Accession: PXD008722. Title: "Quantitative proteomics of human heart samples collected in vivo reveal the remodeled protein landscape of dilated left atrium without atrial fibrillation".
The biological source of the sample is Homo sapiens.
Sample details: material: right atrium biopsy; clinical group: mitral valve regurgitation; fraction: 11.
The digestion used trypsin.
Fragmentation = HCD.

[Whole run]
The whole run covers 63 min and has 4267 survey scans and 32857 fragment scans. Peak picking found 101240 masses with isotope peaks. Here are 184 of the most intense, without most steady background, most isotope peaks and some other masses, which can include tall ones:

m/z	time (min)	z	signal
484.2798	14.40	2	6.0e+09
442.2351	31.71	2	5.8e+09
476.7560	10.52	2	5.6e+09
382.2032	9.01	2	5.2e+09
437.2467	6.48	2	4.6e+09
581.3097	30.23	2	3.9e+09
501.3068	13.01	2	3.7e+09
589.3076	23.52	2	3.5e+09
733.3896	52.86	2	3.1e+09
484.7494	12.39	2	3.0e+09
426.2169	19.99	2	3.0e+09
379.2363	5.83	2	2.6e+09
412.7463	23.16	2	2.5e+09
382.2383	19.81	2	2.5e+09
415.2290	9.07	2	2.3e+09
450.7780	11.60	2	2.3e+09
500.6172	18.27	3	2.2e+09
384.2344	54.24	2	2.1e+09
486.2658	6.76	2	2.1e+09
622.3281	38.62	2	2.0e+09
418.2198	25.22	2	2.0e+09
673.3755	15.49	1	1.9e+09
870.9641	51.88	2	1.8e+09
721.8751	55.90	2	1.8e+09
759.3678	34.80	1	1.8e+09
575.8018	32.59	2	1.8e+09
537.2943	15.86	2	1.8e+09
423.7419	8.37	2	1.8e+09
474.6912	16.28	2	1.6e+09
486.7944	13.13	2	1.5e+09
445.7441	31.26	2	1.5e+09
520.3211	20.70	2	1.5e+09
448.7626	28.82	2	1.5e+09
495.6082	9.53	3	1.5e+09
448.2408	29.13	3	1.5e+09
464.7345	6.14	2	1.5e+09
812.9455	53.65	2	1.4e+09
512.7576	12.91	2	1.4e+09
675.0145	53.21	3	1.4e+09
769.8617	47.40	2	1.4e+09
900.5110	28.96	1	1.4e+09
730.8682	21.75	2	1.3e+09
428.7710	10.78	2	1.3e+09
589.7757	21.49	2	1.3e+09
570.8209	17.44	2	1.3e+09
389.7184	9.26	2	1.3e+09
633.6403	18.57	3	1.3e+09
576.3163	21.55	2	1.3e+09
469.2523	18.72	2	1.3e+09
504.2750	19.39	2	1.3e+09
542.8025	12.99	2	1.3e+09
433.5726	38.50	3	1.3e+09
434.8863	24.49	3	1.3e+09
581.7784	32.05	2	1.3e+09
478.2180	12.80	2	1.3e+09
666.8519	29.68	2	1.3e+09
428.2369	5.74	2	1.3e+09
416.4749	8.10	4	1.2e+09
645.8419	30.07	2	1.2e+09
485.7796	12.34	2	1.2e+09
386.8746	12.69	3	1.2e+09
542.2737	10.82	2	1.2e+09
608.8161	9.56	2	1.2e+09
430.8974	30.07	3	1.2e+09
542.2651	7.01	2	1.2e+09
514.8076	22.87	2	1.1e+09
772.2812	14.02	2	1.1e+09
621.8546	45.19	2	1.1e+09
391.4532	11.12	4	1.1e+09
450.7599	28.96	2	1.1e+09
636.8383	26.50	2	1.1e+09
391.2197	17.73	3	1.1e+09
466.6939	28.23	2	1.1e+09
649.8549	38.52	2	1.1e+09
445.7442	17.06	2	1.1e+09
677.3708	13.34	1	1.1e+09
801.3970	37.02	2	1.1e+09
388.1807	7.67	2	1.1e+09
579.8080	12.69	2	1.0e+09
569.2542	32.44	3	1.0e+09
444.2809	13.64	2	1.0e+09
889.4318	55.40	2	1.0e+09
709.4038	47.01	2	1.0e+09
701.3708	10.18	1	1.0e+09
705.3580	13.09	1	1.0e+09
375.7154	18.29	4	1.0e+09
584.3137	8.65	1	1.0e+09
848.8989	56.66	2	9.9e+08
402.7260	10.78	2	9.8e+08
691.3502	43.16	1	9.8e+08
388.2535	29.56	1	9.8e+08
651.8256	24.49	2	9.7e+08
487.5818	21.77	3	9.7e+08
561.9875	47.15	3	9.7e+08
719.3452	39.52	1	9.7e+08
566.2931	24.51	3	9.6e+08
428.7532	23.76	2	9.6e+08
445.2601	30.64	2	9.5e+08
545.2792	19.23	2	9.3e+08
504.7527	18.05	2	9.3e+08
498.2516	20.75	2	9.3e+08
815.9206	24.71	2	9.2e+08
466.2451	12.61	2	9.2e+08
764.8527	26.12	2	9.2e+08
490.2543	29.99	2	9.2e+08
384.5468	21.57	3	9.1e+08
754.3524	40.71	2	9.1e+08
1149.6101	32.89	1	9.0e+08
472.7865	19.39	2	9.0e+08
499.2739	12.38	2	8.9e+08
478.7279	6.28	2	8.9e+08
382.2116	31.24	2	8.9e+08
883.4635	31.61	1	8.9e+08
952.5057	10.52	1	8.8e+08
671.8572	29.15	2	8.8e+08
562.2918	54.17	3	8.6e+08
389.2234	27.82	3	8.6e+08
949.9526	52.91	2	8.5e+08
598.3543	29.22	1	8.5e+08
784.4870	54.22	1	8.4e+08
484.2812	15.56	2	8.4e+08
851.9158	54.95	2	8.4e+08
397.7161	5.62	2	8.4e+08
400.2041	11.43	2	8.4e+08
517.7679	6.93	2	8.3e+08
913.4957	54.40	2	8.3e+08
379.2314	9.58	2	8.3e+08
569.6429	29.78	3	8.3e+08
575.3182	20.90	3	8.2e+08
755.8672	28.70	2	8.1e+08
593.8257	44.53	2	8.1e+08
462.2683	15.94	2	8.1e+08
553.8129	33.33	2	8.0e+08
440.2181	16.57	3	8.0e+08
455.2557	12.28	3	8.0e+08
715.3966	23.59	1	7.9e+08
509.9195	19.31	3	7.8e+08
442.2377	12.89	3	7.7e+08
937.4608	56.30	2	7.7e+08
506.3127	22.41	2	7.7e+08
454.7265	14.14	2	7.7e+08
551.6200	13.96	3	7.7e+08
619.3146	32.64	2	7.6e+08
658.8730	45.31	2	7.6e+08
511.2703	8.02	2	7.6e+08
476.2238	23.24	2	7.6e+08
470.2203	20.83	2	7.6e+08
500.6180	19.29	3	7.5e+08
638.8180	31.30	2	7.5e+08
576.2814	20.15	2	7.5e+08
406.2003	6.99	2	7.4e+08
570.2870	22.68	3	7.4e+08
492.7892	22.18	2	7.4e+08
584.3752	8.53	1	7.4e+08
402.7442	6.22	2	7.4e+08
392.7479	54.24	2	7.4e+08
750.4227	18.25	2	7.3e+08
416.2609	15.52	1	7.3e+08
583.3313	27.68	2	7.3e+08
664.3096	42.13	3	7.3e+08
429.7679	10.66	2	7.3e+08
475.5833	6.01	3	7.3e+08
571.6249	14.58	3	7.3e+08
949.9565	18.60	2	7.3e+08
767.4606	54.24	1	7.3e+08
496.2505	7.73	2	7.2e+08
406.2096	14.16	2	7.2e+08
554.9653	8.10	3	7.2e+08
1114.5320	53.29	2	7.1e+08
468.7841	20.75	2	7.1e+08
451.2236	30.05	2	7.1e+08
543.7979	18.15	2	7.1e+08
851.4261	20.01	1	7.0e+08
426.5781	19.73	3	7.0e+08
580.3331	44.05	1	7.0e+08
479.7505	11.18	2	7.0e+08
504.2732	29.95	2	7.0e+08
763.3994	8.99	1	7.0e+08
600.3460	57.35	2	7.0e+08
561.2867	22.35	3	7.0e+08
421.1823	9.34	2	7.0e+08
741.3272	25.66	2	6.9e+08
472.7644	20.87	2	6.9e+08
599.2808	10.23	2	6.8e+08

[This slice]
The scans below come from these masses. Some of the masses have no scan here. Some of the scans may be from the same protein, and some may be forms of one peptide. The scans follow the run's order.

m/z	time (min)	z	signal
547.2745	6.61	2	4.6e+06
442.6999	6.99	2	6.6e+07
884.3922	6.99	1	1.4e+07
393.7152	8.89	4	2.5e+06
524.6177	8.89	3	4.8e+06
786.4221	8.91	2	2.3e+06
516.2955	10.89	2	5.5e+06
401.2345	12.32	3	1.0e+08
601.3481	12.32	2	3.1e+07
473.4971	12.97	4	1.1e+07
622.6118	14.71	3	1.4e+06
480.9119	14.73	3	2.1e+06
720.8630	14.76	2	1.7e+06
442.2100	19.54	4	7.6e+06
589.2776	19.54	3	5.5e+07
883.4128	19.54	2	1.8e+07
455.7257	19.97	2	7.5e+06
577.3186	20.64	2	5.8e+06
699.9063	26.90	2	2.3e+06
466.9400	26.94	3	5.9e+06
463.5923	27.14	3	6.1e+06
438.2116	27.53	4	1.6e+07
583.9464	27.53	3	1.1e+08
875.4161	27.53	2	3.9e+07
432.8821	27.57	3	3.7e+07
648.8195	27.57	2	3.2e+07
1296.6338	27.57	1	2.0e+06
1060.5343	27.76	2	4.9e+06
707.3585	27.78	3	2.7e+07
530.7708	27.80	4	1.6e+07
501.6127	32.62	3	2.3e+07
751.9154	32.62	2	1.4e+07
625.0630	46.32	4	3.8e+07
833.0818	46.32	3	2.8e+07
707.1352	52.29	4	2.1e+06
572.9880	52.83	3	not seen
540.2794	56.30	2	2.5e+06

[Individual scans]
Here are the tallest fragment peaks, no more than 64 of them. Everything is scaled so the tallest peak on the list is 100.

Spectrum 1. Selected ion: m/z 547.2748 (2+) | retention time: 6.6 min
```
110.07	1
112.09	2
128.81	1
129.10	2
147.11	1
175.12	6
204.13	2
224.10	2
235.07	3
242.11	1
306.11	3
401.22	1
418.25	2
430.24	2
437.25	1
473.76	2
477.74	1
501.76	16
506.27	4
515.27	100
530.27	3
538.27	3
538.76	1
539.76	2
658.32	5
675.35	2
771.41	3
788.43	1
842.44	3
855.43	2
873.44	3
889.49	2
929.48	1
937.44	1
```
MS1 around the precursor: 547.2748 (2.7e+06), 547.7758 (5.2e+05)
Marked peaks: 175.12 (y1 +R), 418.25 (y3 +SR), 675.35 (y5 +QE), 788.43 (y6 +L), 430.24 (y7^2 +A), 473.76 (y8^2 +S), 235.07 (b2 +M(+15.99)S), 306.11 (b3 +A), 401.22 (y3-NH3), 530.27 (y4-NH3), 658.32 (y5-NH3), 771.41 (y6-NH3), 842.44 (y7-NH3), 929.48 (y8-NH3), 242.11 (b3-CH4SO), 855.43 (b8-CH4SO), 515.27 (parent-CH4SO^2), 538.27 (parent-H2O^2), 538.76 (parent-NH3^2), 112.09 (immonium R-NH3)
First choice: M(+15.99)SALQESRR
ID confidence: almost certain, 99%
Other possibilities: -
From: Dystrobrevin alpha (DTNA, Q9Y4J8) (or a close relative)

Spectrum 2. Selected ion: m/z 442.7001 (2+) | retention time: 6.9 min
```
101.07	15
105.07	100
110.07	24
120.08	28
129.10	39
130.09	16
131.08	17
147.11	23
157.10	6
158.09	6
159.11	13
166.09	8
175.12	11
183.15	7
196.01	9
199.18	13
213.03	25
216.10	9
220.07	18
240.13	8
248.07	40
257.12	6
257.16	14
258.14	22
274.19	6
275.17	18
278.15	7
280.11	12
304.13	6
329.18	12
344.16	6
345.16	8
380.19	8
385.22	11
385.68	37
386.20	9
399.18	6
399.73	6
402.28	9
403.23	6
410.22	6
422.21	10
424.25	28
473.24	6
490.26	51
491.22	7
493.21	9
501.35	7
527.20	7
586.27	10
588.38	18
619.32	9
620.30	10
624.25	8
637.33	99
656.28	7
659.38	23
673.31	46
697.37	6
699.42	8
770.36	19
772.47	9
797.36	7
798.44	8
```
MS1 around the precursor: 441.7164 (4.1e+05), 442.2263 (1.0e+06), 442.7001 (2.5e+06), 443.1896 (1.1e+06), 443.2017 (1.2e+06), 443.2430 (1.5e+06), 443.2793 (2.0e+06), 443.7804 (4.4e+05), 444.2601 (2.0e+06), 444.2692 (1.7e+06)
Marked peaks: 147.11 (y1 +K), 275.17 (y2 +Q), 403.23 (y3 +Q), 490.26 (y4 +S), 637.33 (y5 +F), 797.36 (y6 +C(+57.02)), 399.18 (y6^2), 248.07 (b2 +SC(+57.02)), 129.10 (y1-H2O), 130.09 (y1-NH3), 257.16 (y2-H2O), 258.14 (y2-NH3), 385.22 (y3-H2O), 386.20 (y3-NH3), 473.24 (y4-NH3), 619.32 (y5-H2O), 620.30 (y5-NH3), 220.07 (a2), 344.16 (internal SQQ), 491.22 (internal FSQQ), 101.07 (immonium Q), 120.08 (immonium F)
First choice: SC(+57.02)FSQQK
ID confidence: almost certain, 99%
Other possibilities: -
From: Dystrobrevin alpha (DTNA, Q9Y4J8)

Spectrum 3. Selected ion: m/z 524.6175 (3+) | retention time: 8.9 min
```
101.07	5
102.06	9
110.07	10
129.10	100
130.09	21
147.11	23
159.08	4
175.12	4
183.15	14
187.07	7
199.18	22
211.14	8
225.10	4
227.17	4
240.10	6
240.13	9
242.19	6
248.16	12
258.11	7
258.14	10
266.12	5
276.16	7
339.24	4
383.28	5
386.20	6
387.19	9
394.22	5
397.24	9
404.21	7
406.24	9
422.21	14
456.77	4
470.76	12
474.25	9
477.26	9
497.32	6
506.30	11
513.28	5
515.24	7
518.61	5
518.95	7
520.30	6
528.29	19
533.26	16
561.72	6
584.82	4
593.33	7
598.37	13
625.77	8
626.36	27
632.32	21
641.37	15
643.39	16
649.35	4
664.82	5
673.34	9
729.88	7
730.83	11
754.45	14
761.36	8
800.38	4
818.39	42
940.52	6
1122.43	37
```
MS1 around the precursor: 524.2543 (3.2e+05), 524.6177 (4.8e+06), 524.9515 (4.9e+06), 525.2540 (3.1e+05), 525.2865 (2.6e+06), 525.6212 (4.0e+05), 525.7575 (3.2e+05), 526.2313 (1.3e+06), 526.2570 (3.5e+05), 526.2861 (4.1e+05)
Marked peaks: 147.11 (y1 +K), 276.16 (y2 +E), 404.21 (y3 +Q), 533.26 (y4 +E), 632.32 (y5 +V), 761.36 (y6 +E), 818.39 (y7 +G), 673.34 (y11^2), 729.88 (y12^2 +I), 227.17 (b2 +LI), 383.28 (b3 +R), 497.32 (b4 +N), 626.36 (b5 +E), 754.45 (b6 +K), 406.24 (b7^2 +G), 940.52 (b8 +E), 470.76 (b8^2), 520.30 (b9^2 +V), 584.82 (b10^2 +E), 129.10 (y1-H2O), 130.09 (y1-NH3), 258.14 (y2-H2O), 386.20 (y3-H2O), 387.19 (y3-NH3), 515.24 (y4-H2O), 800.38 (y7-H2O), 664.82 (y11-NH3^2), 397.24 (b7-H2O^2), 199.18 (a2), 598.37 (a5), 518.61 (parent-H2O^3), 518.95 (parent-NH3^3), 159.08 (internal GE-CO), 187.07 (internal GE), 240.10 (internal EQ-H2O), 258.11 (internal EQ), 513.28 (internal IRNE), 528.29 (internal RNEK), 101.07 (immonium Q), 102.06 (immonium E)
First choice: LIRNEKGEVEQEK
ID confidence: almost certain, 99%
Other possibilities: -
From: Plasma membrane calcium-transporting ATPase 4 (ATP2B4, P23634)

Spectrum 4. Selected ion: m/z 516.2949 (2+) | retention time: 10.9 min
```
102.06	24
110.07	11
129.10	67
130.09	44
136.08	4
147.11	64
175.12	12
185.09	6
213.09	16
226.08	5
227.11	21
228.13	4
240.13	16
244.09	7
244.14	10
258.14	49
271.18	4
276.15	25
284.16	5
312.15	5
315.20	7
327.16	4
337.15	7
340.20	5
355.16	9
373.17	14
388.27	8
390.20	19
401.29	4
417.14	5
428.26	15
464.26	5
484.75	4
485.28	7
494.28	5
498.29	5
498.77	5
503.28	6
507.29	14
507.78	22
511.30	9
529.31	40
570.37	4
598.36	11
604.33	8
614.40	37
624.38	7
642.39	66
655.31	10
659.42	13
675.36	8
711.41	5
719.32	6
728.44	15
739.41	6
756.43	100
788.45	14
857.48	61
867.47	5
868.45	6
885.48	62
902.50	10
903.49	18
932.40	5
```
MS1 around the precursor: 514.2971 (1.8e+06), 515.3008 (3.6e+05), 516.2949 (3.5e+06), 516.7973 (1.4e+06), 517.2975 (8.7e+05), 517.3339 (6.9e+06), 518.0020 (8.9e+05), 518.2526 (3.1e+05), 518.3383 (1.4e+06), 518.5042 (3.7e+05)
Marked peaks: 147.11 (y1 +K), 276.15 (y2 +E), 390.20 (y3 +N), 503.28 (y4 +L), 604.33 (y5 +T), 675.36 (y6 +A), 788.45 (y7 +L), 244.14 (b2 +SR), 428.26 (b4 +LA), 529.31 (b5 +T), 642.39 (b6 +L), 756.43 (b7 +N), 885.48 (b8 +E), 129.10 (y1-H2O), 130.09 (y1-NH3), 258.14 (y2-H2O), 373.17 (y3-NH3), 464.26 (y8-NH3^2), 227.11 (b2-NH3), 340.20 (b3-NH3), 511.30 (b5-H2O), 624.38 (b6-H2O), 739.41 (b7-NH3), 867.47 (b8-H2O), 868.45 (b8-NH3), 614.40 (a6), 728.44 (a7), 857.48 (a8), 507.29 (parent-H2O^2), 507.78 (parent-NH3^2), 226.08 (internal NE-H2O), 228.13 (internal LN), 244.09 (internal NE), 102.06 (immonium E)
First choice: SRLATLNEK
ID confidence: almost certain, 99%
Other possibilities: -
From: Protein BRICK1 (BRK1, Q8WUW1)

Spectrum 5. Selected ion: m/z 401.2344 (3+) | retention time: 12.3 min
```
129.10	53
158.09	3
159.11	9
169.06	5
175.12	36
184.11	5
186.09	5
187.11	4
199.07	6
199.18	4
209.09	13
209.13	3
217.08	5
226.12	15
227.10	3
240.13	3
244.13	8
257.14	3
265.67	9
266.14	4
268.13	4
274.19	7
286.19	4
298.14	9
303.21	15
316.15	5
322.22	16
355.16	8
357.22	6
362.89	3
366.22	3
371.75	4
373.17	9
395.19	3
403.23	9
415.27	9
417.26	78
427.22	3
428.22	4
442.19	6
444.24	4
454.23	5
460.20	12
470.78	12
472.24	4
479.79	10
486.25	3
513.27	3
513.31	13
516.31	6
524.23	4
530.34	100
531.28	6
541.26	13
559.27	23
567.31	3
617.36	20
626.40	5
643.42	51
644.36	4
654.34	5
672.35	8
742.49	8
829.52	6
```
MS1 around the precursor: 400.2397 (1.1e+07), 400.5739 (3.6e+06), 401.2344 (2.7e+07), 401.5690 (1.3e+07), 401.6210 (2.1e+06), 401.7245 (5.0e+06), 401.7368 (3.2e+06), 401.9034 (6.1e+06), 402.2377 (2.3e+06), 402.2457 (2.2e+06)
Marked peaks: 175.12 (y1 +R), 303.21 (y2 +K), 417.26 (y3 +N), 209.13 (y3^2), 530.34 (y4 +L), 265.67 (y4^2), 643.42 (y5 +L), 322.22 (y5^2), 742.49 (y6 +V), 371.75 (y6^2), 829.52 (y7 +S), 415.27 (y7^2), 479.79 (y8^2 +E), 362.89 (y9^3 +K), 244.13 (b2 +DK), 373.17 (b3 +E), 460.20 (b4 +S), 559.27 (b5 +V), 672.35 (b6 +L), 158.09 (y1-NH3), 286.19 (y2-NH3), 513.31 (y4-NH3), 626.40 (y5-NH3), 470.78 (y8-H2O^2), 226.12 (b2-H2O), 227.10 (b2-NH3), 355.16 (b3-H2O), 442.19 (b4-H2O), 541.26 (b5-H2O), 654.34 (b6-H2O), 531.28 (a5), 644.36 (a6), 159.11 (internal SV-CO), 187.11 (internal SV), 199.07 (internal ES-H2O), 217.08 (internal ES), 298.14 (internal ESV-H2O), 316.15 (internal ESV), 444.24 (internal KESV)
First choice: DKESVLLNKR
ID confidence: almost certain, 99%
Other possibilities: -
From: Plasmalemma vesicle-associated protein (PLVAP, Q9BX97)

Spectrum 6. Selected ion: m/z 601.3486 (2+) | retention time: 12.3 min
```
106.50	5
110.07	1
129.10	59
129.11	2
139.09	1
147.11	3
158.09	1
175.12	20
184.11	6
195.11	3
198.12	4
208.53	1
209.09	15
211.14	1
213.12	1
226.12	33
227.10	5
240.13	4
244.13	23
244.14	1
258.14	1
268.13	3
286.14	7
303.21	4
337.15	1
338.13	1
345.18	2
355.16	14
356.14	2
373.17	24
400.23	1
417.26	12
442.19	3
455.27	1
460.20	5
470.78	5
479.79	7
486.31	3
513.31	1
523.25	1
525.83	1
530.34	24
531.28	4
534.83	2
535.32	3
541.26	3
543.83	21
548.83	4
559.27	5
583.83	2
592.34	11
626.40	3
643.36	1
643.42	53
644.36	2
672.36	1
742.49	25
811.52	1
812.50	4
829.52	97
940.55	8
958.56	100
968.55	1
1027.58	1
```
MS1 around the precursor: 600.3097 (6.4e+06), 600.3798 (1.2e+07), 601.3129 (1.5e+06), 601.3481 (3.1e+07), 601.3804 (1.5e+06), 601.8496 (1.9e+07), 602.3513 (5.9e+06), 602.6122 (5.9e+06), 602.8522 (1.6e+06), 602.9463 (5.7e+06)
Same neutral mass as scan 5, at another charge and at about the same time. The peaks in common include scan 5's y1, y2, y3, y4, y5, y6, y7 and y8^2.
Marked peaks: 175.12 (y1 +R), 303.21 (y2 +K), 417.26 (y3 +N), 530.34 (y4 +L), 643.42 (y5 +L), 742.49 (y6 +V), 829.52 (y7 +S), 958.56 (y8 +E), 479.79 (y8^2), 543.83 (y9^2 +K), 244.13 (b2 +DK), 373.17 (b3 +E), 460.20 (b4 +S), 559.27 (b5 +V), 672.36 (b6 +L), 1027.58 (b9 +LNK), 158.09 (y1-NH3), 400.23 (y3-NH3), 513.31 (y4-NH3), 626.40 (y5-NH3), 811.52 (y7-H2O), 812.50 (y7-NH3), 940.55 (y8-H2O), 470.78 (y8-H2O^2), 534.83 (y9-H2O^2), 535.32 (y9-NH3^2), 226.12 (b2-H2O), 227.10 (b2-NH3), 355.16 (b3-H2O), 356.14 (b3-NH3), 442.19 (b4-H2O), 541.26 (b5-H2O), 345.18 (a3), 531.28 (a5), 644.36 (a6), 592.34 (parent-H2O^2), 240.13 (internal KE-H2O), 258.14 (internal KE)
First choice: DKESVLLNKR
ID confidence: almost certain, 99%
Other possibilities: -
From: Plasmalemma vesicle-associated protein (PLVAP, Q9BX97)

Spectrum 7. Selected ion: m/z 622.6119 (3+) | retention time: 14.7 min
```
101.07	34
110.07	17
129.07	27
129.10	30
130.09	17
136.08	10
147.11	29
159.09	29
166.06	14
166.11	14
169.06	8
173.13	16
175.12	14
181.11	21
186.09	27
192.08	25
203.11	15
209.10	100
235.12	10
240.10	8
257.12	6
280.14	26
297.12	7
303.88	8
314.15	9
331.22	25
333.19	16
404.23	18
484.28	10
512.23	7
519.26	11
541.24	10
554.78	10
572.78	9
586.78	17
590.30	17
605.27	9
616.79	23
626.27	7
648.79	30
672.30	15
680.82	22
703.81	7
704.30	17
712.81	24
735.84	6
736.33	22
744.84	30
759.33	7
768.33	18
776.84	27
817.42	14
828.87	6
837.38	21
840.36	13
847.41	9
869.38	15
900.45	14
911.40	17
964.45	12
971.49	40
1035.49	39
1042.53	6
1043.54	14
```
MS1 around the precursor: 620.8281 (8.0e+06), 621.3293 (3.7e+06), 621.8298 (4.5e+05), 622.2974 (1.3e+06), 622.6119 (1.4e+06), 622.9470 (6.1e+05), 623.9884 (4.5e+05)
Marked peaks: 175.12 (y1 +R), 331.22 (y2 +R), 166.11 (y2^2), 541.24 (y8^2), 605.27 (y9^2 +Q), 648.79 (y10^2 +S), 712.81 (y11^2 +Q), 776.84 (y12^2 +Q), 869.38 (y14^2 +GQ), 129.07 (b2 +GA), 186.09 (b3 +G), 314.15 (b4 +Q), 616.79 (y10-CH4SO^2), 680.82 (y11-CH4SO^2), 703.81 (y11-H2O^2), 704.30 (y11-NH3^2), 744.84 (y12-CH4SO^2), 837.38 (y14-CH4SO^2), 297.12 (b4-NH3), 768.33 (b8-NH3), 101.07 (a2), 257.12 (internal AGQ)
First choice: GAGQQQSQEM(+15.99)MEVDRR
ID confidence: about even, 55%
Other possibilities: GAGQQQSQEMM(+15.99)EVDRR [about even, 45%]
Positional isomers that this scan does not fully resolve.
From: Protein phosphatase 1 regulatory subunit 7 (PPP1R7, Q15435)
Likely co-fragmented peptide: AHAM(+15.99)AQVDAWK (2+), giving 147.11 (y1), 209.10 (b2), 280.14 (b3), 333.19 (y2), 404.23 (y3), 519.26 (y4), 626.27 (b6), 817.42 (y7), 840.36 (b8), 911.40 (b9), 964.45 (y8), 1035.49 (y9)

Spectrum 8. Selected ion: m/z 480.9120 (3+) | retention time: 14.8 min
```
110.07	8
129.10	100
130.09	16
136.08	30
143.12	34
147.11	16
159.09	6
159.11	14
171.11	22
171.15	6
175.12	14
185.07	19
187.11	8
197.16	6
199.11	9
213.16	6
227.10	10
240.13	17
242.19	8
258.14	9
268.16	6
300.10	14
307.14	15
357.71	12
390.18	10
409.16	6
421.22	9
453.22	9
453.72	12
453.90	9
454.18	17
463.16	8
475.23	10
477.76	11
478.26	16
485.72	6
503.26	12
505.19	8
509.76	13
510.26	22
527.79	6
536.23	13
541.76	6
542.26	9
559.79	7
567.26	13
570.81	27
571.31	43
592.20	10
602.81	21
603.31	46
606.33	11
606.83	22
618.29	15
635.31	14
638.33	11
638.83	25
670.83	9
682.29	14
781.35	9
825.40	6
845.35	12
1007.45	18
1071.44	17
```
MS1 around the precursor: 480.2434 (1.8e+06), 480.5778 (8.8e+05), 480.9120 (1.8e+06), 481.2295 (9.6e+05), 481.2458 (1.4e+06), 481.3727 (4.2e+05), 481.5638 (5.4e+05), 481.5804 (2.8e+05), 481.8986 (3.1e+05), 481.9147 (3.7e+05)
Marked peaks: 147.11 (y1 +K), 307.14 (y2 +C(+57.02)), 454.18 (y3 +M(+15.99)), 567.26 (y4 +I), 682.29 (y5 +D), 845.35 (y6 +Y), 1071.44 (y8 +PE), 536.23 (y8^2), 242.19 (b2 +KL), 129.10 (y1-H2O), 130.09 (y1-NH3), 390.18 (y3-CH4SO), 503.26 (y4-CH4SO), 618.29 (y5-CH4SO), 781.35 (y6-CH4SO), 1007.45 (y8-CH4SO), 136.08 (immonium Y)
First choice: KLKPEYDIM(+15.99)C(+57.02)K
ID confidence: almost certain, 99%
Other possibilities: -
From: Obg-like ATPase 1 (OLA1, Q9NTK5)

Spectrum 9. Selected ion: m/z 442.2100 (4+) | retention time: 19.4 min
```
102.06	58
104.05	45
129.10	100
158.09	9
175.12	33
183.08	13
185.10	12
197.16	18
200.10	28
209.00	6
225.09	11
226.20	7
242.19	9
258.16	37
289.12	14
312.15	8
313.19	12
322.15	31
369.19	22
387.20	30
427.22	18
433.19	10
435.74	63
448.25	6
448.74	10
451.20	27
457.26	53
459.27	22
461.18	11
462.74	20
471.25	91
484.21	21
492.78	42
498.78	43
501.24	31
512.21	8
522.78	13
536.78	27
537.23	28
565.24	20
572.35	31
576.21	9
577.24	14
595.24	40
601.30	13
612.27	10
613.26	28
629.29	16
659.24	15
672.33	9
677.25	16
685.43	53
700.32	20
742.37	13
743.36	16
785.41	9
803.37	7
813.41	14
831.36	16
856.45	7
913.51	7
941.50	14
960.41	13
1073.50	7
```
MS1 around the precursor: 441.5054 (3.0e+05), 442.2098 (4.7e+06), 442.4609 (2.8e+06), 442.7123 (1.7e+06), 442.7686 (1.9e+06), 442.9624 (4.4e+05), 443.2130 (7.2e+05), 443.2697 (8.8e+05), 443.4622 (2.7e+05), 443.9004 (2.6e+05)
Marked peaks: 175.12 (y1 +R), 322.15 (y2 +M(+15.99)), 451.20 (y3 +E), 565.24 (y4 +N), 242.19 (b2 +KI), 435.74 (b7^2), 941.50 (b8 +A), 471.25 (b8^2), 536.78 (b9^2 +M), 601.30 (b10^2 +E), 158.09 (y1-NH3), 258.16 (y2-CH4SO), 387.20 (y3-CH4SO), 433.19 (y3-H2O), 501.24 (y4-CH4SO), 677.25 (y5-NH3), 427.22 (b7-NH3^2), 462.74 (b8-NH3^2), 913.51 (a8), 102.06 (immonium E), 104.05 (immonium M)
First choice: KIEEVRDAMENEM(+15.99)R
ID confidence: almost certain, 99%
Other possibilities: -
From: MICOS complex subunit MIC60 (IMMT, Q16891)
Likely co-fragmented peptide: AQLLVQGR (2+), giving 200.10 (b2), 313.19 (b3), 459.27 (y4), 572.35 (y5), 685.43 (y6)

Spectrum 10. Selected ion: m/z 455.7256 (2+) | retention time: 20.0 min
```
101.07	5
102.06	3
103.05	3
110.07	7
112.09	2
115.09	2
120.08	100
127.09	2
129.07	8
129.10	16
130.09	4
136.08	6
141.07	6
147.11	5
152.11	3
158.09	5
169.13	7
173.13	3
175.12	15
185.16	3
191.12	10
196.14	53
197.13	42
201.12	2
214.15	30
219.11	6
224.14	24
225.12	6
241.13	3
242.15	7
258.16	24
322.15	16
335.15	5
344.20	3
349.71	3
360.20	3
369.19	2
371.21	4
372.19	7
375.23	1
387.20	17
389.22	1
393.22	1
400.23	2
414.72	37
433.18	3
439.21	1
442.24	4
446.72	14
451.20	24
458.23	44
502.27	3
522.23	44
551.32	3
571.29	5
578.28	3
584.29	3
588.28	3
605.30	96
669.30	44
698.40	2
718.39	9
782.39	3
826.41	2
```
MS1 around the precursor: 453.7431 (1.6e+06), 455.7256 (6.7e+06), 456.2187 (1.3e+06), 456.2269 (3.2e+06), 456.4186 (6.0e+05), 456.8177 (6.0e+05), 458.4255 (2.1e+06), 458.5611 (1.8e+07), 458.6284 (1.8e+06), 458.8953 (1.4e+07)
Marked peaks: 175.12 (y1 +R), 322.15 (y2 +M(+15.99)), 451.20 (y3 +E), 522.23 (y4 +A), 669.30 (y5 +F), 335.15 (y5^2), 782.39 (y6 +L), 242.15 (b2 +QL), 389.22 (b3 +F), 158.09 (y1-NH3), 258.16 (y2-CH4SO), 387.20 (y3-CH4SO), 433.18 (y3-H2O), 458.23 (y4-CH4SO), 605.30 (y5-CH4SO), 718.39 (y6-CH4SO), 224.14 (b2-H2O), 225.12 (b2-NH3), 371.21 (b3-H2O), 372.19 (b3-NH3), 442.24 (b4-H2O), 571.29 (b5-H2O), 101.07 (a1), 214.15 (a2), 446.72 (parent-H2O^2), 191.12 (internal FA-CO), 219.11 (internal FA), 102.06 (immonium E), 112.09 (immonium R-NH3), 120.08 (immonium F)
First choice: QLFAEM(+15.99)R
ID confidence: almost certain, 99%
Other possibilities: -
From: Dystrobrevin alpha (DTNA, Q9Y4J8)

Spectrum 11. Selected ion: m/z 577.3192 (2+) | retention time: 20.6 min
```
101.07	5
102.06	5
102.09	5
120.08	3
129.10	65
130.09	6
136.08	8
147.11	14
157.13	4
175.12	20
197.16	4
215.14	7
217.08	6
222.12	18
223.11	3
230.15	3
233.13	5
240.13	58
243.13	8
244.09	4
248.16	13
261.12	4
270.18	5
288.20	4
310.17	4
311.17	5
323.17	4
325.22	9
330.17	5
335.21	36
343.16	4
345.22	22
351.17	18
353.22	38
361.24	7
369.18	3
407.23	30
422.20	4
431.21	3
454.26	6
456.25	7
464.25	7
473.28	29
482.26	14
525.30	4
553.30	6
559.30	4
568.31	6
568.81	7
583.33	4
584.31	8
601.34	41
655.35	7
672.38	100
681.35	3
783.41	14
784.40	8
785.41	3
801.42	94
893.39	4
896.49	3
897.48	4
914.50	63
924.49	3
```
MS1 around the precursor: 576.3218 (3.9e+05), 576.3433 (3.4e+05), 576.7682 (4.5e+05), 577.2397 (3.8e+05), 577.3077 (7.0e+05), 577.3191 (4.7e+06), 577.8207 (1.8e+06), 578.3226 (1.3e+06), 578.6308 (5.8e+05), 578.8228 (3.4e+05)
Marked peaks: 175.12 (y1 +R), 288.20 (y2 +L), 345.22 (y3 +G), 473.28 (y4 +Q), 601.34 (y5 +Q), 672.38 (y6 +A), 801.42 (y7 +E), 914.50 (y8 +L), 240.13 (b2 +(-17.03)-QK), 353.22 (b3 +L), 482.26 (b4 +E), 553.30 (b5 +A), 681.35 (b6 +Q), 456.25 (y4-NH3), 584.31 (y5-NH3), 655.35 (y6-NH3), 783.41 (y7-H2O), 784.40 (y7-NH3), 896.49 (y8-H2O), 897.48 (y8-NH3), 222.12 (b2-H2O), 223.11 (b2-NH3), 335.21 (b3-H2O), 464.25 (b4-H2O), 325.22 (a3), 454.26 (a4), 525.30 (a5), 568.31 (parent-H2O^2), 568.81 (parent-NH3^2), 215.14 (internal LE-CO), 243.13 (internal LE), 101.07 (immonium Q), 102.06 (immonium E)
First choice: (-17.03)-QKLEAQQGLR
ID confidence: almost certain, 99%
Other possibilities: -
From: Plasmalemma vesicle-associated protein (PLVAP, Q9BX97)

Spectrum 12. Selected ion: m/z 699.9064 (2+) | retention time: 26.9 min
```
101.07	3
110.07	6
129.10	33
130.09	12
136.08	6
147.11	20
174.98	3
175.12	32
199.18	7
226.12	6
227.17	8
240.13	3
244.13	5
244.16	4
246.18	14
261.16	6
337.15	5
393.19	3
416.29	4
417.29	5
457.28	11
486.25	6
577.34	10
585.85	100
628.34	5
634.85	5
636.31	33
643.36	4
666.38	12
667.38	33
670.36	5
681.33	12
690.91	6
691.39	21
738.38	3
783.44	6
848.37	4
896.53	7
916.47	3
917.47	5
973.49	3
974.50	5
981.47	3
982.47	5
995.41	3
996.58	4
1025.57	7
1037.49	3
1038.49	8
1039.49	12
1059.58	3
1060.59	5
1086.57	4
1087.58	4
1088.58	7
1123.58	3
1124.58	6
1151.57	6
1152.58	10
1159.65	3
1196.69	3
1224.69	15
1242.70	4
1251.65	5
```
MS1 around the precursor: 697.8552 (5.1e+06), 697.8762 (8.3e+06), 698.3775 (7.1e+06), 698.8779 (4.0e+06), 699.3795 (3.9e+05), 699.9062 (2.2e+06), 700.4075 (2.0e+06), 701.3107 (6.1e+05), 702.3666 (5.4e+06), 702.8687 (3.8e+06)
Marked peaks: 175.12 (y1 +R), 457.28 (y7^2), 585.85 (y9^2 +KE), 643.36 (y10^2 +D), 486.25 (b4), 1224.69 (b10), 670.36 (y5-NH3), 783.44 (y6-NH3), 896.53 (y7-NH3), 1025.57 (y8-NH3), 577.34 (y9-NH3^2), 634.85 (y10-NH3^2), 1196.69 (a10), 690.91 (parent-H2O^2), 691.39 (parent-NH3^2)
First choice: IDKELINRIER
ID confidence: highly likely, 90%
Other possibilities: -
From: Tryptophan--tRNA ligase, cytoplasmic (WARS1, P23381)

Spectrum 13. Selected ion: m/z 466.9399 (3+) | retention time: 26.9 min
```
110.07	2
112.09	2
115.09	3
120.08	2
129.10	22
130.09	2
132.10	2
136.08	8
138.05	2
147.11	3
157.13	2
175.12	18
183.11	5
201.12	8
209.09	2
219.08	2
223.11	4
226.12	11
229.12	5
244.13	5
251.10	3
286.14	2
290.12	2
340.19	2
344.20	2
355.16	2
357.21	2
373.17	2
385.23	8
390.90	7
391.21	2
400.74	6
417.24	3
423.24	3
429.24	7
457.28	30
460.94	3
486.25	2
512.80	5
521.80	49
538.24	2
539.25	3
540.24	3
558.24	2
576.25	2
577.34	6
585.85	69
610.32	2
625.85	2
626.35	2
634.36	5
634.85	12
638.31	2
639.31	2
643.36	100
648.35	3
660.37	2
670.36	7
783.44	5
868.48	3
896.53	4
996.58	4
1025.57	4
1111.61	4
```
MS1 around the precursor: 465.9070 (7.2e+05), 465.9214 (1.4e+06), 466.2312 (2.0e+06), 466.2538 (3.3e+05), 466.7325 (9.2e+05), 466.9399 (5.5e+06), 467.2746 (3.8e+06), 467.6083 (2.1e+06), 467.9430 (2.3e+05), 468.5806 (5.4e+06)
Same neutral mass as scan 12, in a different charge state and at about the same time. Shared peaks include scan 12's b4, y1, y7^2, y9^2 and y10^2.
Marked peaks: 175.12 (y1 +R), 417.24 (y3 +IE), 344.20 (y5^2 +NR), 400.74 (y6^2 +I), 457.28 (y7^2 +L), 521.80 (y8^2 +E), 585.85 (y9^2 +K), 390.90 (y9^3), 643.36 (y10^2 +D), 429.24 (y10^3), 229.12 (b2 +ID), 357.21 (b3 +K), 486.25 (b4 +E), 670.36 (y5-NH3), 783.44 (y6-NH3), 896.53 (y7-NH3), 1025.57 (y8-NH3), 512.80 (y8-H2O^2), 577.34 (y9-NH3^2), 634.36 (y10-H2O^2), 634.85 (y10-NH3^2), 340.19 (b3-NH3), 201.12 (a2), 460.94 (parent-H2O^3), 244.13 (internal DK), 355.16 (internal DKE-H2O), 373.17 (internal DKE), 112.09 (immonium R-NH3)
First choice: IDKELINRIER
ID confidence: almost certain, 99%
Other possibilities: -
From: Tryptophan--tRNA ligase, cytoplasmic (WARS1, P23381)

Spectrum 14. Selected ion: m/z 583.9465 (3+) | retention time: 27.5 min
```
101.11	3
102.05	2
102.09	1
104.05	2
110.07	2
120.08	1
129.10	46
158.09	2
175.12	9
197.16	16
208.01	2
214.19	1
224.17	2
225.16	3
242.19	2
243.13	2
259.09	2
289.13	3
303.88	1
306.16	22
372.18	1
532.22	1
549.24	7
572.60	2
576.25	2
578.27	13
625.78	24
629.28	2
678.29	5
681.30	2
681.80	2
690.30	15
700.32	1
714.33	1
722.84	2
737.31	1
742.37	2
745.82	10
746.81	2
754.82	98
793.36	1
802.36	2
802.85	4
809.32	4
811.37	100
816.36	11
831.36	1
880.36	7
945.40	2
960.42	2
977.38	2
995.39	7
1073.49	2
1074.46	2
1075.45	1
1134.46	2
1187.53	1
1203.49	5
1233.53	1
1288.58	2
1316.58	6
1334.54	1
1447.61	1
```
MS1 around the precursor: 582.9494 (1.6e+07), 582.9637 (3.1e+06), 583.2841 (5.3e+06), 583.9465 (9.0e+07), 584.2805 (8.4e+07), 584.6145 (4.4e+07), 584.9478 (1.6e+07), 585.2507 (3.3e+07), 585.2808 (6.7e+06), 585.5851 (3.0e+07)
Relative to scan 9, this peptide measures about 15.99 Da lighter. Shared peaks include scan 9's b2 and y1. Moved by the same mass: scan 9's y2 to 306.16, y4 to 549.24.
Marked peaks: 175.12 (y1 +R), 306.16 (y2 +M), 549.24 (y4 +NE), 678.29 (y5 +E), 809.32 (y6 +M), 880.36 (y7 +A), 995.39 (y8 +D), 576.25 (y9^2 +R), 625.78 (y10^2 +V), 690.30 (y11^2 +E), 754.82 (y12^2 +E), 811.37 (y13^2 +I), 242.19 (b2 +KI), 722.84 (b12^2), 158.09 (y1-NH3), 289.13 (y2-NH3), 532.22 (y4-NH3), 977.38 (y8-H2O), 1134.46 (y9-NH3), 1233.53 (y10-NH3), 681.30 (y11-H2O^2), 681.80 (y11-NH3^2), 745.82 (y12-H2O^2), 802.36 (y13-H2O^2), 802.85 (y13-NH3^2), 224.17 (b2-H2O), 225.16 (b2-NH3), 714.33 (b12-NH3^2), 101.11 (a1), 214.19 (a2), 578.27 (parent-NH3^3), 243.13 (internal IE), 259.09 (internal EE), 372.18 (internal IEE), 102.05 (immonium E), 104.05 (immonium M)
First choice: KIEEVRDAMENEMR
ID confidence: almost certain, 99%
Other possibilities: -
From: MICOS complex subunit MIC60 (IMMT, Q16891)

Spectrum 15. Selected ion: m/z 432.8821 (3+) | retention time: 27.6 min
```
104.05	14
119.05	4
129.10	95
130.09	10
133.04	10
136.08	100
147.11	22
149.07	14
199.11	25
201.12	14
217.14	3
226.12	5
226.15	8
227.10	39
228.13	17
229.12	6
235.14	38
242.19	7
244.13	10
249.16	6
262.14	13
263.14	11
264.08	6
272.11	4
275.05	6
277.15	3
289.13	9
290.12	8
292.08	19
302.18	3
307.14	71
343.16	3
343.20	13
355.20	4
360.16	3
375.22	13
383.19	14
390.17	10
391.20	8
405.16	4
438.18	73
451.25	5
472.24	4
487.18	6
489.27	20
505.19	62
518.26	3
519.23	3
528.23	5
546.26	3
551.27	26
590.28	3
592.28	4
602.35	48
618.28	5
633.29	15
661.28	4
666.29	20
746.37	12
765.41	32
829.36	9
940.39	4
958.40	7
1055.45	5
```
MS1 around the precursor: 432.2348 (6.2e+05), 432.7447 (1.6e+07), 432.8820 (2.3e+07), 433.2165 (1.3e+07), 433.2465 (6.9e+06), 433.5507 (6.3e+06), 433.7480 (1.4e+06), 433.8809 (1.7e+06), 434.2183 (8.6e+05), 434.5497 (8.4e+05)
Marked peaks: 147.11 (y1 +K), 307.14 (y2 +C(+57.02)), 438.18 (y3 +M), 551.27 (y4 +I), 666.29 (y5 +D), 829.36 (y6 +Y), 958.40 (y7 +E), 1055.45 (y8 +P), 528.23 (y8^2), 592.28 (y9^2 +K), 242.19 (b2 +LK), 746.37 (b6), 129.10 (y1-H2O), 130.09 (y1-NH3), 289.13 (y2-H2O), 290.12 (y2-NH3), 940.39 (y7-H2O), 519.23 (y8-H2O^2), 451.25 (b4-NH3), 355.20 (internal KPE), 360.16 (internal DIM), 390.17 (internal PEY), 405.16 (internal IMC(+57.02)), 505.19 (internal PEYD), 518.26 (internal KPEY), 618.28 (internal PEYDI), 104.05 (immonium M), 133.04 (immonium C(cam)), 136.08 (immonium Y)
First choice: LKPEYDIMC(+57.02)K
ID confidence: almost certain, 99%
Other possibilities: -
From: Obg-like ATPase 1 (OLA1, Q9NTK5)

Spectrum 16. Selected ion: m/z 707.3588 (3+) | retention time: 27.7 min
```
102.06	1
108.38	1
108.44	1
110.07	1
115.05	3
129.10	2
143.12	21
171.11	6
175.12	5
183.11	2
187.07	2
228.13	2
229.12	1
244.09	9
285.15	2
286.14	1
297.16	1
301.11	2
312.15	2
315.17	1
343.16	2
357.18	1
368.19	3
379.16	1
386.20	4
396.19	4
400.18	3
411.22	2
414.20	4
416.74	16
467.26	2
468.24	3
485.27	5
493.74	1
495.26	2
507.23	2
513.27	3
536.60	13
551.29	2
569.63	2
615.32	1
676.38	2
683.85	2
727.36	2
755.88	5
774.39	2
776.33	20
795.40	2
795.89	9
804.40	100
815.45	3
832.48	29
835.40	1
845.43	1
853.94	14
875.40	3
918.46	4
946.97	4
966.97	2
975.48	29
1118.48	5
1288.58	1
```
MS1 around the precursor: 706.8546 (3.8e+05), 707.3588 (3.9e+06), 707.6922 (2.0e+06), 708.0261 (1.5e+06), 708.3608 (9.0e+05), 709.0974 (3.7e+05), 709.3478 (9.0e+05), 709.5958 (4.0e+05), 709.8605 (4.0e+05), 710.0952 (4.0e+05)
Marked peaks: 175.12 (y1 +R), 832.48 (y6), 416.74 (y6^2), 551.29 (y9^2 +GPD), 615.32 (y10^2 +Q), 683.85 (y11^2 +H), 727.36 (y12^2 +S), 755.88 (y13^2 +G), 804.40 (y14^2 +P), 853.94 (y15^2 +V), 918.46 (y16^2 +E), 946.97 (y17^2 +G), 975.48 (y18^2 +G), 171.11 (b2 +GL), 228.13 (b3 +G), 285.15 (b4 +G), 414.20 (b5 +E), 513.27 (b6 +V), 1288.58 (b14), 815.45 (y6-NH3), 795.40 (y14-H2O^2), 795.89 (y14-NH3^2), 845.43 (y15-NH3^2), 966.97 (y18-NH3^2), 396.19 (b5-H2O), 495.26 (b6-H2O), 143.12 (a2), 386.20 (a5), 485.27 (a6), 115.05 (internal GG), 187.07 (internal GE), 229.12 (internal EV), 244.09 (internal GGE), 286.14 (internal GEV), 343.16 (internal GGEV), 357.18 (internal LGGE), 507.23 (internal PGSHQ), 102.06 (immonium E), 110.07 (immonium H)
First choice: GLGGEVPGSHQGPDPYRQLR
ID confidence: almost certain, 99%
Other possibilities: -
From: Transmembrane protein 205 (TMEM205, Q6UW68)

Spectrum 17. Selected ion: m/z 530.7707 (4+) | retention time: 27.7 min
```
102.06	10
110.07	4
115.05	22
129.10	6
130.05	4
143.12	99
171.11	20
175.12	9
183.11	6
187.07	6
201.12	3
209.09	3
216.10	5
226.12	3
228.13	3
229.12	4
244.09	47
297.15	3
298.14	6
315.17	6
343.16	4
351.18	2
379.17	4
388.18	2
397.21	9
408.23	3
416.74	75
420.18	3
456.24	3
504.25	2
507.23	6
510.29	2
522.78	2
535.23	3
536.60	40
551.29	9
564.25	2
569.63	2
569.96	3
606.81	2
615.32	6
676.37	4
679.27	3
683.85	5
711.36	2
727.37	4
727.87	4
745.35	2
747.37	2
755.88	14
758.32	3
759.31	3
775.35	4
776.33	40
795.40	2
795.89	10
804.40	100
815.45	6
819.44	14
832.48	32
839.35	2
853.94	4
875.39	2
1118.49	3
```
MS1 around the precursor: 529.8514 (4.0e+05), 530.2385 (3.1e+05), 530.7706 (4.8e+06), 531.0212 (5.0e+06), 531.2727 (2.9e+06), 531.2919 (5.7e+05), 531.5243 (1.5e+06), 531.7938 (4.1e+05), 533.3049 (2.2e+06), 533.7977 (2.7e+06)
The same neutral mass as scan 16, in a different charge state and at about the same time. Recurring here: that scan's y6^2, y9^2, y10^2, y11^2, y12^2, y13^2, y14^2 and y15^2.
Marked peaks: 175.12 (y1 +R), 832.48 (y6), 416.74 (y6^2), 522.78 (y8^2 +PD), 551.29 (y9^2 +G), 615.32 (y10^2 +Q), 683.85 (y11^2 +H), 456.24 (y11^3), 727.37 (y12^2 +S), 755.88 (y13^2 +G), 504.25 (y13^3), 804.40 (y14^2 +P), 536.60 (y14^3), 853.94 (y15^2 +V), 569.63 (y15^3), 171.11 (b2 +GL), 228.13 (b3 +G), 815.45 (y6-NH3), 408.23 (y6-NH3^2), 606.81 (y10-NH3^2), 747.37 (y13-NH3^2), 795.40 (y14-H2O^2), 795.89 (y14-NH3^2), 143.12 (a2), 115.05 (internal GG), 187.07 (internal GE), 201.12 (internal EV-CO), 229.12 (internal EV), 244.09 (internal GGE), 343.16 (internal GGEV), 379.17 (internal PGSH), 507.23 (internal PGSHQ), 564.25 (internal PGSHQG), 102.06 (immonium E), 110.07 (immonium H), 569.96 (y15^3+i), 727.87 (y12^2+i)
First choice: GLGGEVPGSHQGPDPYRQLR
ID confidence: almost certain, 99%
Other possibilities: -
From: Transmembrane protein 205 (TMEM205, Q6UW68)

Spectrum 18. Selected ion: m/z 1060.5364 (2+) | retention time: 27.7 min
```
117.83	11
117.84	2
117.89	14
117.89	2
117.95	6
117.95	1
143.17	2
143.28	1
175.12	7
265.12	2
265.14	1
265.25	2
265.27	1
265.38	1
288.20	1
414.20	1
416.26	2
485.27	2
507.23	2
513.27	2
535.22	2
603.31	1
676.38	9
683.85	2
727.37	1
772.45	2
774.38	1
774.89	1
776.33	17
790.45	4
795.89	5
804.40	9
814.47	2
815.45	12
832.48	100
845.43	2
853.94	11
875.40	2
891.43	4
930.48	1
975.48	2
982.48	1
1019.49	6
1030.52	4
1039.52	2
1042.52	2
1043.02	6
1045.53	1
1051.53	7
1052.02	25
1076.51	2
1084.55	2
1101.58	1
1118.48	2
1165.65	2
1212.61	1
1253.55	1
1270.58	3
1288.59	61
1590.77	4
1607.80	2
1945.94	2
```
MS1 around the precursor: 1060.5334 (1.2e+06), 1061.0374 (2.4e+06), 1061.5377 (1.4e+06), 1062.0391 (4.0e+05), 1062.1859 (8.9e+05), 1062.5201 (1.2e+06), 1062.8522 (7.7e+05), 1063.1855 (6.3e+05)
Same neutral mass as scan 16, at another charge and at about the same time. Recurring here: that scan's b14, y1, y6, y11^2, y12^2, y14^2, y15^2 and y18^2.
Marked peaks: 175.12 (y1 +R), 288.20 (y2 +L), 416.26 (y3 +Q), 832.48 (y6 +PYR), 1101.58 (y9 +GPD), 683.85 (y11^2 +HQ), 727.37 (y12^2 +S), 1607.80 (y14 +PG), 804.40 (y14^2), 853.94 (y15^2 +V), 975.48 (y18^2 +GGE), 414.20 (b5), 513.27 (b6 +V), 891.43 (b10), 1019.49 (b11 +Q), 1076.51 (b12 +G), 1288.59 (b14 +PD), 1945.94 (b19), 815.45 (y6-NH3), 930.48 (y7-NH3), 1084.55 (y9-NH3), 1212.61 (y10-NH3), 1590.77 (y14-NH3), 795.89 (y14-NH3^2), 845.43 (y15-NH3^2), 1270.58 (b14-H2O), 485.27 (a6), 1051.53 (parent-H2O^2), 1052.02 (parent-NH3^2), 507.23 (internal PGSHQ)
First choice: GLGGEVPGSHQGPDPYRQLR
ID confidence: almost certain, 99%
Other possibilities: -
From: Transmembrane protein 205 (TMEM205, Q6UW68)

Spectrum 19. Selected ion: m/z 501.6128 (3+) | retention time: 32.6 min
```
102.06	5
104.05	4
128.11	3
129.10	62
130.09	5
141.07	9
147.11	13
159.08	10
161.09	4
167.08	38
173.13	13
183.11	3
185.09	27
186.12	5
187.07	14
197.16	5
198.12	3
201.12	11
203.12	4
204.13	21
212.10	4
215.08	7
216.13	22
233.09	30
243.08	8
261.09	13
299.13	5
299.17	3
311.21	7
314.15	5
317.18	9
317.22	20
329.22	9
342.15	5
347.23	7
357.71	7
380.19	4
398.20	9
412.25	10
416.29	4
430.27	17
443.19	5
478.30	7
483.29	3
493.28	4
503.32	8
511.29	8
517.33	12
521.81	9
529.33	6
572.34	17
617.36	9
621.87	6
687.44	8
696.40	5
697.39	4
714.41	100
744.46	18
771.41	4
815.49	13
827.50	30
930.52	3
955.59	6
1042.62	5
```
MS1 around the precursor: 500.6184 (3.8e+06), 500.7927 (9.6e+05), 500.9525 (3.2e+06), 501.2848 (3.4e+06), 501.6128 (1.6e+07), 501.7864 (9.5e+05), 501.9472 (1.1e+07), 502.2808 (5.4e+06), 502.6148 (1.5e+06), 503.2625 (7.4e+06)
Marked peaks: 147.11 (y1 +K), 204.13 (y2 +G), 317.22 (y3 +L), 416.29 (y4 +V), 503.32 (y5 +S), 617.36 (y6 +N), 714.41 (y7 +P), 357.71 (y7^2), 827.50 (y8 +L), 955.59 (y9 +K), 478.30 (y9^2), 1042.62 (y10 +S), 521.81 (y10^2), 572.34 (y11^2 +T), 621.87 (y12^2 +V), 261.09 (b2 +EM), 129.10 (y1-H2O), 130.09 (y1-NH3), 186.12 (y2-H2O), 696.40 (y7-H2O), 697.39 (y7-NH3), 243.08 (b2-H2O), 342.15 (b3-H2O), 443.19 (b4-H2O), 771.41 (b7-H2O), 102.06 (a1), 233.09 (a2), 173.13 (internal VT-CO), 183.11 (internal VT-H2O), 198.12 (internal SK-H2O), 201.12 (internal VT), 212.10 (internal PN), 216.13 (internal SK), 299.13 (internal PNS), 299.17 (internal TSK-H2O), 311.21 (internal SKL-H2O), 317.18 (internal TSK), 329.22 (internal SKL), 398.20 (internal PNSV), 430.27 (internal TSKL), 511.29 (internal PNSVL), 104.05 (immonium M)
First choice: EMVTSKLPNSVLGK
ID confidence: almost certain, 99%
Other possibilities: -
From: EH domain-containing protein 4 (EHD4, Q9H223)

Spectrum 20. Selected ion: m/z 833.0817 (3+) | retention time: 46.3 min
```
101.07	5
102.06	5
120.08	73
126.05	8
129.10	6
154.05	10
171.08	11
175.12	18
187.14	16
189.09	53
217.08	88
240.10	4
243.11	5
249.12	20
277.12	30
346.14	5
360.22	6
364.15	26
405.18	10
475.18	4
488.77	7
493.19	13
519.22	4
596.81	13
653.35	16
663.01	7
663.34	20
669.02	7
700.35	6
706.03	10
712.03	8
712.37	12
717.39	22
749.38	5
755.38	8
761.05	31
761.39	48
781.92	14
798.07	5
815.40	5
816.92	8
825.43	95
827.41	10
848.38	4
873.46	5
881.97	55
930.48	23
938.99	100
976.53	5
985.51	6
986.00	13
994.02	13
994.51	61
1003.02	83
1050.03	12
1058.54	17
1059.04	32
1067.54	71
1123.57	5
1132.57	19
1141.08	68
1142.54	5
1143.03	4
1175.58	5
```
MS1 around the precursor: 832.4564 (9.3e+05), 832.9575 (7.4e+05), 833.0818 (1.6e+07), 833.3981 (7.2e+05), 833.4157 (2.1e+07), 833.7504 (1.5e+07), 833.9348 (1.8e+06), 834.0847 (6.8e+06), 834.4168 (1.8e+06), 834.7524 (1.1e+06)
Marked peaks: 175.12 (y1 +R), 360.22 (y5^2), 976.53 (y7 +QE), 488.77 (y7^2), 596.81 (y9^2 +SE), 653.35 (y10^2 +L), 717.39 (y11^2 +K), 781.92 (y12^2 +E), 825.43 (y13^2 +S), 881.97 (y14^2 +L), 938.99 (y15^2 +N), 1003.02 (y16^2 +Q), 1067.54 (y17^2 +E), 712.03 (y17^3), 1141.08 (y18^2 +F), 761.05 (y18^3), 217.08 (b2 +SE), 364.15 (b3 +F), 493.19 (b4 +E), 848.38 (b7 +QNL), 1175.58 (y9-NH3), 816.92 (y13-NH3^2), 873.46 (y14-NH3^2), 930.48 (y15-NH3^2), 994.02 (y16-H2O^2), 994.51 (y16-NH3^2), 1058.54 (y17-H2O^2), 1059.04 (y17-NH3^2), 1132.57 (y18-NH3^2), 346.14 (b3-H2O), 475.18 (b4-H2O), 189.09 (a2), 827.41 (parent-NH3^3), 243.11 (internal QN), 249.12 (internal EF-CO), 277.12 (internal EF), 405.18 (internal FEQ), 519.22 (internal FEQN), 101.07 (immonium Q), 102.06 (immonium E), 120.08 (immonium F), 712.37 (y17^3+i), 761.39 (y18^3+i)
First choice: SEFEQNLSEKLSEQELQFRR
ID confidence: almost certain, 99%
Other possibilities: -
From: MICOS complex subunit MIC60 (IMMT, Q16891)

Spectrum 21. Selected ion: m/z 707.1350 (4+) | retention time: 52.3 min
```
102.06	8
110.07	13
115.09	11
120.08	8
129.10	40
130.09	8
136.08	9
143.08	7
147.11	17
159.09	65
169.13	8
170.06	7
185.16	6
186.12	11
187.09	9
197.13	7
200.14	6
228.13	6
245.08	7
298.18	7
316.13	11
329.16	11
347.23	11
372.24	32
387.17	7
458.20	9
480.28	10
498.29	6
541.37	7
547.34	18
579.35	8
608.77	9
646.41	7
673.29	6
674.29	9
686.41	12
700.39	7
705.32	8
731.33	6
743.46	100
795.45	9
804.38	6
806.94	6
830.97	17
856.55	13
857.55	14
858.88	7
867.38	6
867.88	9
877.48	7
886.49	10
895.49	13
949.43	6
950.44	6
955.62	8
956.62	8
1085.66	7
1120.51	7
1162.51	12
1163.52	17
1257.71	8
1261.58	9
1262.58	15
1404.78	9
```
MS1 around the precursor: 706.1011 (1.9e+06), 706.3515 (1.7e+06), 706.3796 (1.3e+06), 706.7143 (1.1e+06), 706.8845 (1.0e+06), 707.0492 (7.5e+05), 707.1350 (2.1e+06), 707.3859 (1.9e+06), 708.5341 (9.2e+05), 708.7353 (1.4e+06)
Marked peaks: 147.11 (y1 +K), 686.41 (y6), 700.39 (y12^2), 806.94 (y14^2 +NV), 541.37 (b5), 129.10 (y1-H2O), 130.09 (y1-NH3), 102.06 (immonium E)
First choice: SKLLVLEDENANVDEVELKPDTLIK picked at isotope +1
ID confidence: about even, 60%
Other possibilities: -
From: Cullin-1 (CUL1, Q13616), if the peptide is right

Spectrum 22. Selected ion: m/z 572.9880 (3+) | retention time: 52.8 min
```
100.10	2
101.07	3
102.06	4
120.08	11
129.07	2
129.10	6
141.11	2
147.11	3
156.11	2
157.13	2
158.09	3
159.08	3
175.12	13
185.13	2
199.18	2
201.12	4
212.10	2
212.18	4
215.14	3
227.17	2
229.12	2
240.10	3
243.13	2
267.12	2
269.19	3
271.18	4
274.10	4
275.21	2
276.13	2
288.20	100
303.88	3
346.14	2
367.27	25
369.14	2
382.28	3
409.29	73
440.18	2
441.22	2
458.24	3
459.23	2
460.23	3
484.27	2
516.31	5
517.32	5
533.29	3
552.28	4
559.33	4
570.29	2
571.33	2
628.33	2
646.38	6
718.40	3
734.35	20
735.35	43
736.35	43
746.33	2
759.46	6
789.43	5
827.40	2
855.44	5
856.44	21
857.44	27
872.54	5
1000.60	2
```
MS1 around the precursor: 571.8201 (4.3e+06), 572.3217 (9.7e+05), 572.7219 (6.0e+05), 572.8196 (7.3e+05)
Marked peaks: 147.11 (y1 +K), 275.21 (y2 +K), 533.29 (y4 +EE), 646.38 (y5 +I), 759.46 (y6 +L), 872.54 (y7 +L), 1000.60 (y8 +Q), 570.29 (b5), 129.10 (y1-H2O), 240.10 (b2-NH3), 369.14 (b3-NH3), 440.18 (b4-NH3), 552.28 (b5-H2O), 827.40 (b7-H2O), 101.07 (a1), 102.06 (immonium E), 120.08 (immonium F)
First choice: QQEALFQLLIEEKK
ID confidence: highly likely, 90%
Other possibilities: -
From: Inositol polyphosphate 1-phosphatase (INPP1, P49441)

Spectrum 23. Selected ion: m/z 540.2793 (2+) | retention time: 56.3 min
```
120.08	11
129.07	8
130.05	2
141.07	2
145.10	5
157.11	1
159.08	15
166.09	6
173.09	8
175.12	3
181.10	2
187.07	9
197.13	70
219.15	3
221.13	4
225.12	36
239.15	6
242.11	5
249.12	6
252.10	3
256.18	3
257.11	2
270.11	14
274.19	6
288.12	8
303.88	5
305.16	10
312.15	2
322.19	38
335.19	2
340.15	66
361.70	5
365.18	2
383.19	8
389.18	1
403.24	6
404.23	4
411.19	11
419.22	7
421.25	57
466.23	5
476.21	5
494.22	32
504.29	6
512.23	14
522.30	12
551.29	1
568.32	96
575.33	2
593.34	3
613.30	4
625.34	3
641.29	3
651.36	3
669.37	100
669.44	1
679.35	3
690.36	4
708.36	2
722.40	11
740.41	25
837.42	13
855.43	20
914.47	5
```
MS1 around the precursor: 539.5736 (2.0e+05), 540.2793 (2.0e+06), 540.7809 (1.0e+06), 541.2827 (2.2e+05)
Marked peaks: 166.09 (y1 +F), 322.19 (y2 +R), 421.25 (y3 +V), 568.32 (y4 +F), 669.37 (y5 +T), 335.19 (y5^2), 740.41 (y6 +A), 855.43 (y7 +D), 225.12 (b2 +(-17.03)-QI), 340.15 (b3 +D), 411.19 (b4 +A), 512.23 (b5 +T), 914.47 (b8 +FVR), 305.16 (y2-NH3), 403.24 (y3-H2O), 404.23 (y3-NH3), 551.29 (y4-NH3), 651.36 (y5-H2O), 722.40 (y6-H2O), 361.70 (y6-H2O^2), 837.42 (y7-H2O), 419.22 (y7-H2O^2), 494.22 (b5-H2O), 641.29 (b6-H2O), 197.13 (a2), 312.15 (a3), 383.19 (a4), 145.10 (internal AT-CO), 159.08 (internal DA-CO), 173.09 (internal AT), 187.07 (internal DA), 221.13 (internal TF-CO), 249.12 (internal TF), 256.18 (internal VR), 270.11 (internal DAT-H2O), 288.12 (internal DAT), 504.29 (internal TFVR), 120.08 (immonium F)
First choice: (-17.03)-QIDATFVRF
ID confidence: almost certain, 99%
Other possibilities: -
From: Protein phosphatase 1 regulatory subunit 7 (PPP1R7, Q15435)

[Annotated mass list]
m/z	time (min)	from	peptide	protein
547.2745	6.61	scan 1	M(+15.99)SALQESRR	DTNA (or a close relative)
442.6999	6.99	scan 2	SC(+57.02)FSQQK	DTNA
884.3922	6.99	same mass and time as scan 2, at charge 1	SC(+57.02)FSQQK	DTNA
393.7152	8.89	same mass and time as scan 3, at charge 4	LIRNEKGEVEQEK	ATP2B4
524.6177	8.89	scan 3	LIRNEKGEVEQEK	ATP2B4
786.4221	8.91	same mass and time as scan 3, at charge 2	LIRNEKGEVEQEK	ATP2B4
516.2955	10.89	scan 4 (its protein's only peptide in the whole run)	SRLATLNEK	BRK1 (rests on one peptide)
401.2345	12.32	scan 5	DKESVLLNKR	PLVAP
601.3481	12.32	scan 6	DKESVLLNKR	PLVAP
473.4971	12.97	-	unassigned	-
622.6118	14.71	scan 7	GAGQQQSQEM(+15.99)MEVDRR (site uncertain)	PPP1R7
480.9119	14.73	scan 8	KLKPEYDIM(+15.99)C(+57.02)K	OLA1
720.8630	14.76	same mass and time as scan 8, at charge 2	KLKPEYDIM(+15.99)C(+57.02)K	OLA1
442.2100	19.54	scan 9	KIEEVRDAMENEM(+15.99)R	IMMT
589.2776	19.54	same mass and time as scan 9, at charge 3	KIEEVRDAMENEM(+15.99)R	IMMT
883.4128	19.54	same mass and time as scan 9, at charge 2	KIEEVRDAMENEM(+15.99)R	IMMT
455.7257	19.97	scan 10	QLFAEM(+15.99)R	DTNA
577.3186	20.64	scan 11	(-17.03)-QKLEAQQGLR	PLVAP
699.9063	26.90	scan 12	IDKELINRIER	WARS1
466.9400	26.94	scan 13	IDKELINRIER	WARS1
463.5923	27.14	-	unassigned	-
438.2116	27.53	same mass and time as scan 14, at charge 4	KIEEVRDAMENEMR	IMMT
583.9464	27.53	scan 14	KIEEVRDAMENEMR	IMMT
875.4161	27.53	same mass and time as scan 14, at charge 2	KIEEVRDAMENEMR	IMMT
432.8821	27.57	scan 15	LKPEYDIMC(+57.02)K	OLA1
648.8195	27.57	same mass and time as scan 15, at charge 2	LKPEYDIMC(+57.02)K	OLA1
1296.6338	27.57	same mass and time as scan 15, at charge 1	LKPEYDIMC(+57.02)K	OLA1
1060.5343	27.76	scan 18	GLGGEVPGSHQGPDPYRQLR	TMEM205
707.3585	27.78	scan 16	GLGGEVPGSHQGPDPYRQLR	TMEM205
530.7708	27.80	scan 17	GLGGEVPGSHQGPDPYRQLR	TMEM205
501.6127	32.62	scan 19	EMVTSKLPNSVLGK	EHD4
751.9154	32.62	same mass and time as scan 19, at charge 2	EMVTSKLPNSVLGK	EHD4
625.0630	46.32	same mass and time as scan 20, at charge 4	SEFEQNLSEKLSEQELQFRR	IMMT
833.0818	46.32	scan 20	SEFEQNLSEKLSEQELQFRR	IMMT
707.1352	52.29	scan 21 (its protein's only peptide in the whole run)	SKLLVLEDENANVDEVELKPDTLIK picked at isotope +1 (uncertain)	CUL1, if the peptide is right (rests on one peptide)
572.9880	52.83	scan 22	QQEALFQLLIEEKK	INPP1
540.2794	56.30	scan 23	(-17.03)-QIDATFVRF	PPP1R7

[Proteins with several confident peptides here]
- Scans 1, 2 and 10: 3 peptides of Dystrobrevin alpha (DTNA, Q9Y4J8). These scans cover residues 17-23, 196-202 and 532-540 of its 743 residues. 1 of the peptides could also come from a close relative.
- Scans 5, 6 and 11: 2 peptides of Plasmalemma vesicle-associated protein (PLVAP, Q9BX97). These scans cover residues 182-191 and 307-316 of its 442 residues.
- Scans 7 and 23: 2 peptides of Protein phosphatase 1 regulatory subunit 7 (PPP1R7, Q15435). These scans cover residues 6-21 and 352-360 of its 360 residues.
- Scans 8 and 15: 2 peptides of Obg-like ATPase 1 (OLA1, Q9NTK5). These scans cover residues 178-188 of its 396 residues.
- Scans 9, 14 and 20: 2 peptides of MICOS complex subunit MIC60 (IMMT, Q16891). These scans cover residues 467-480 and 507-526 of its 758 residues.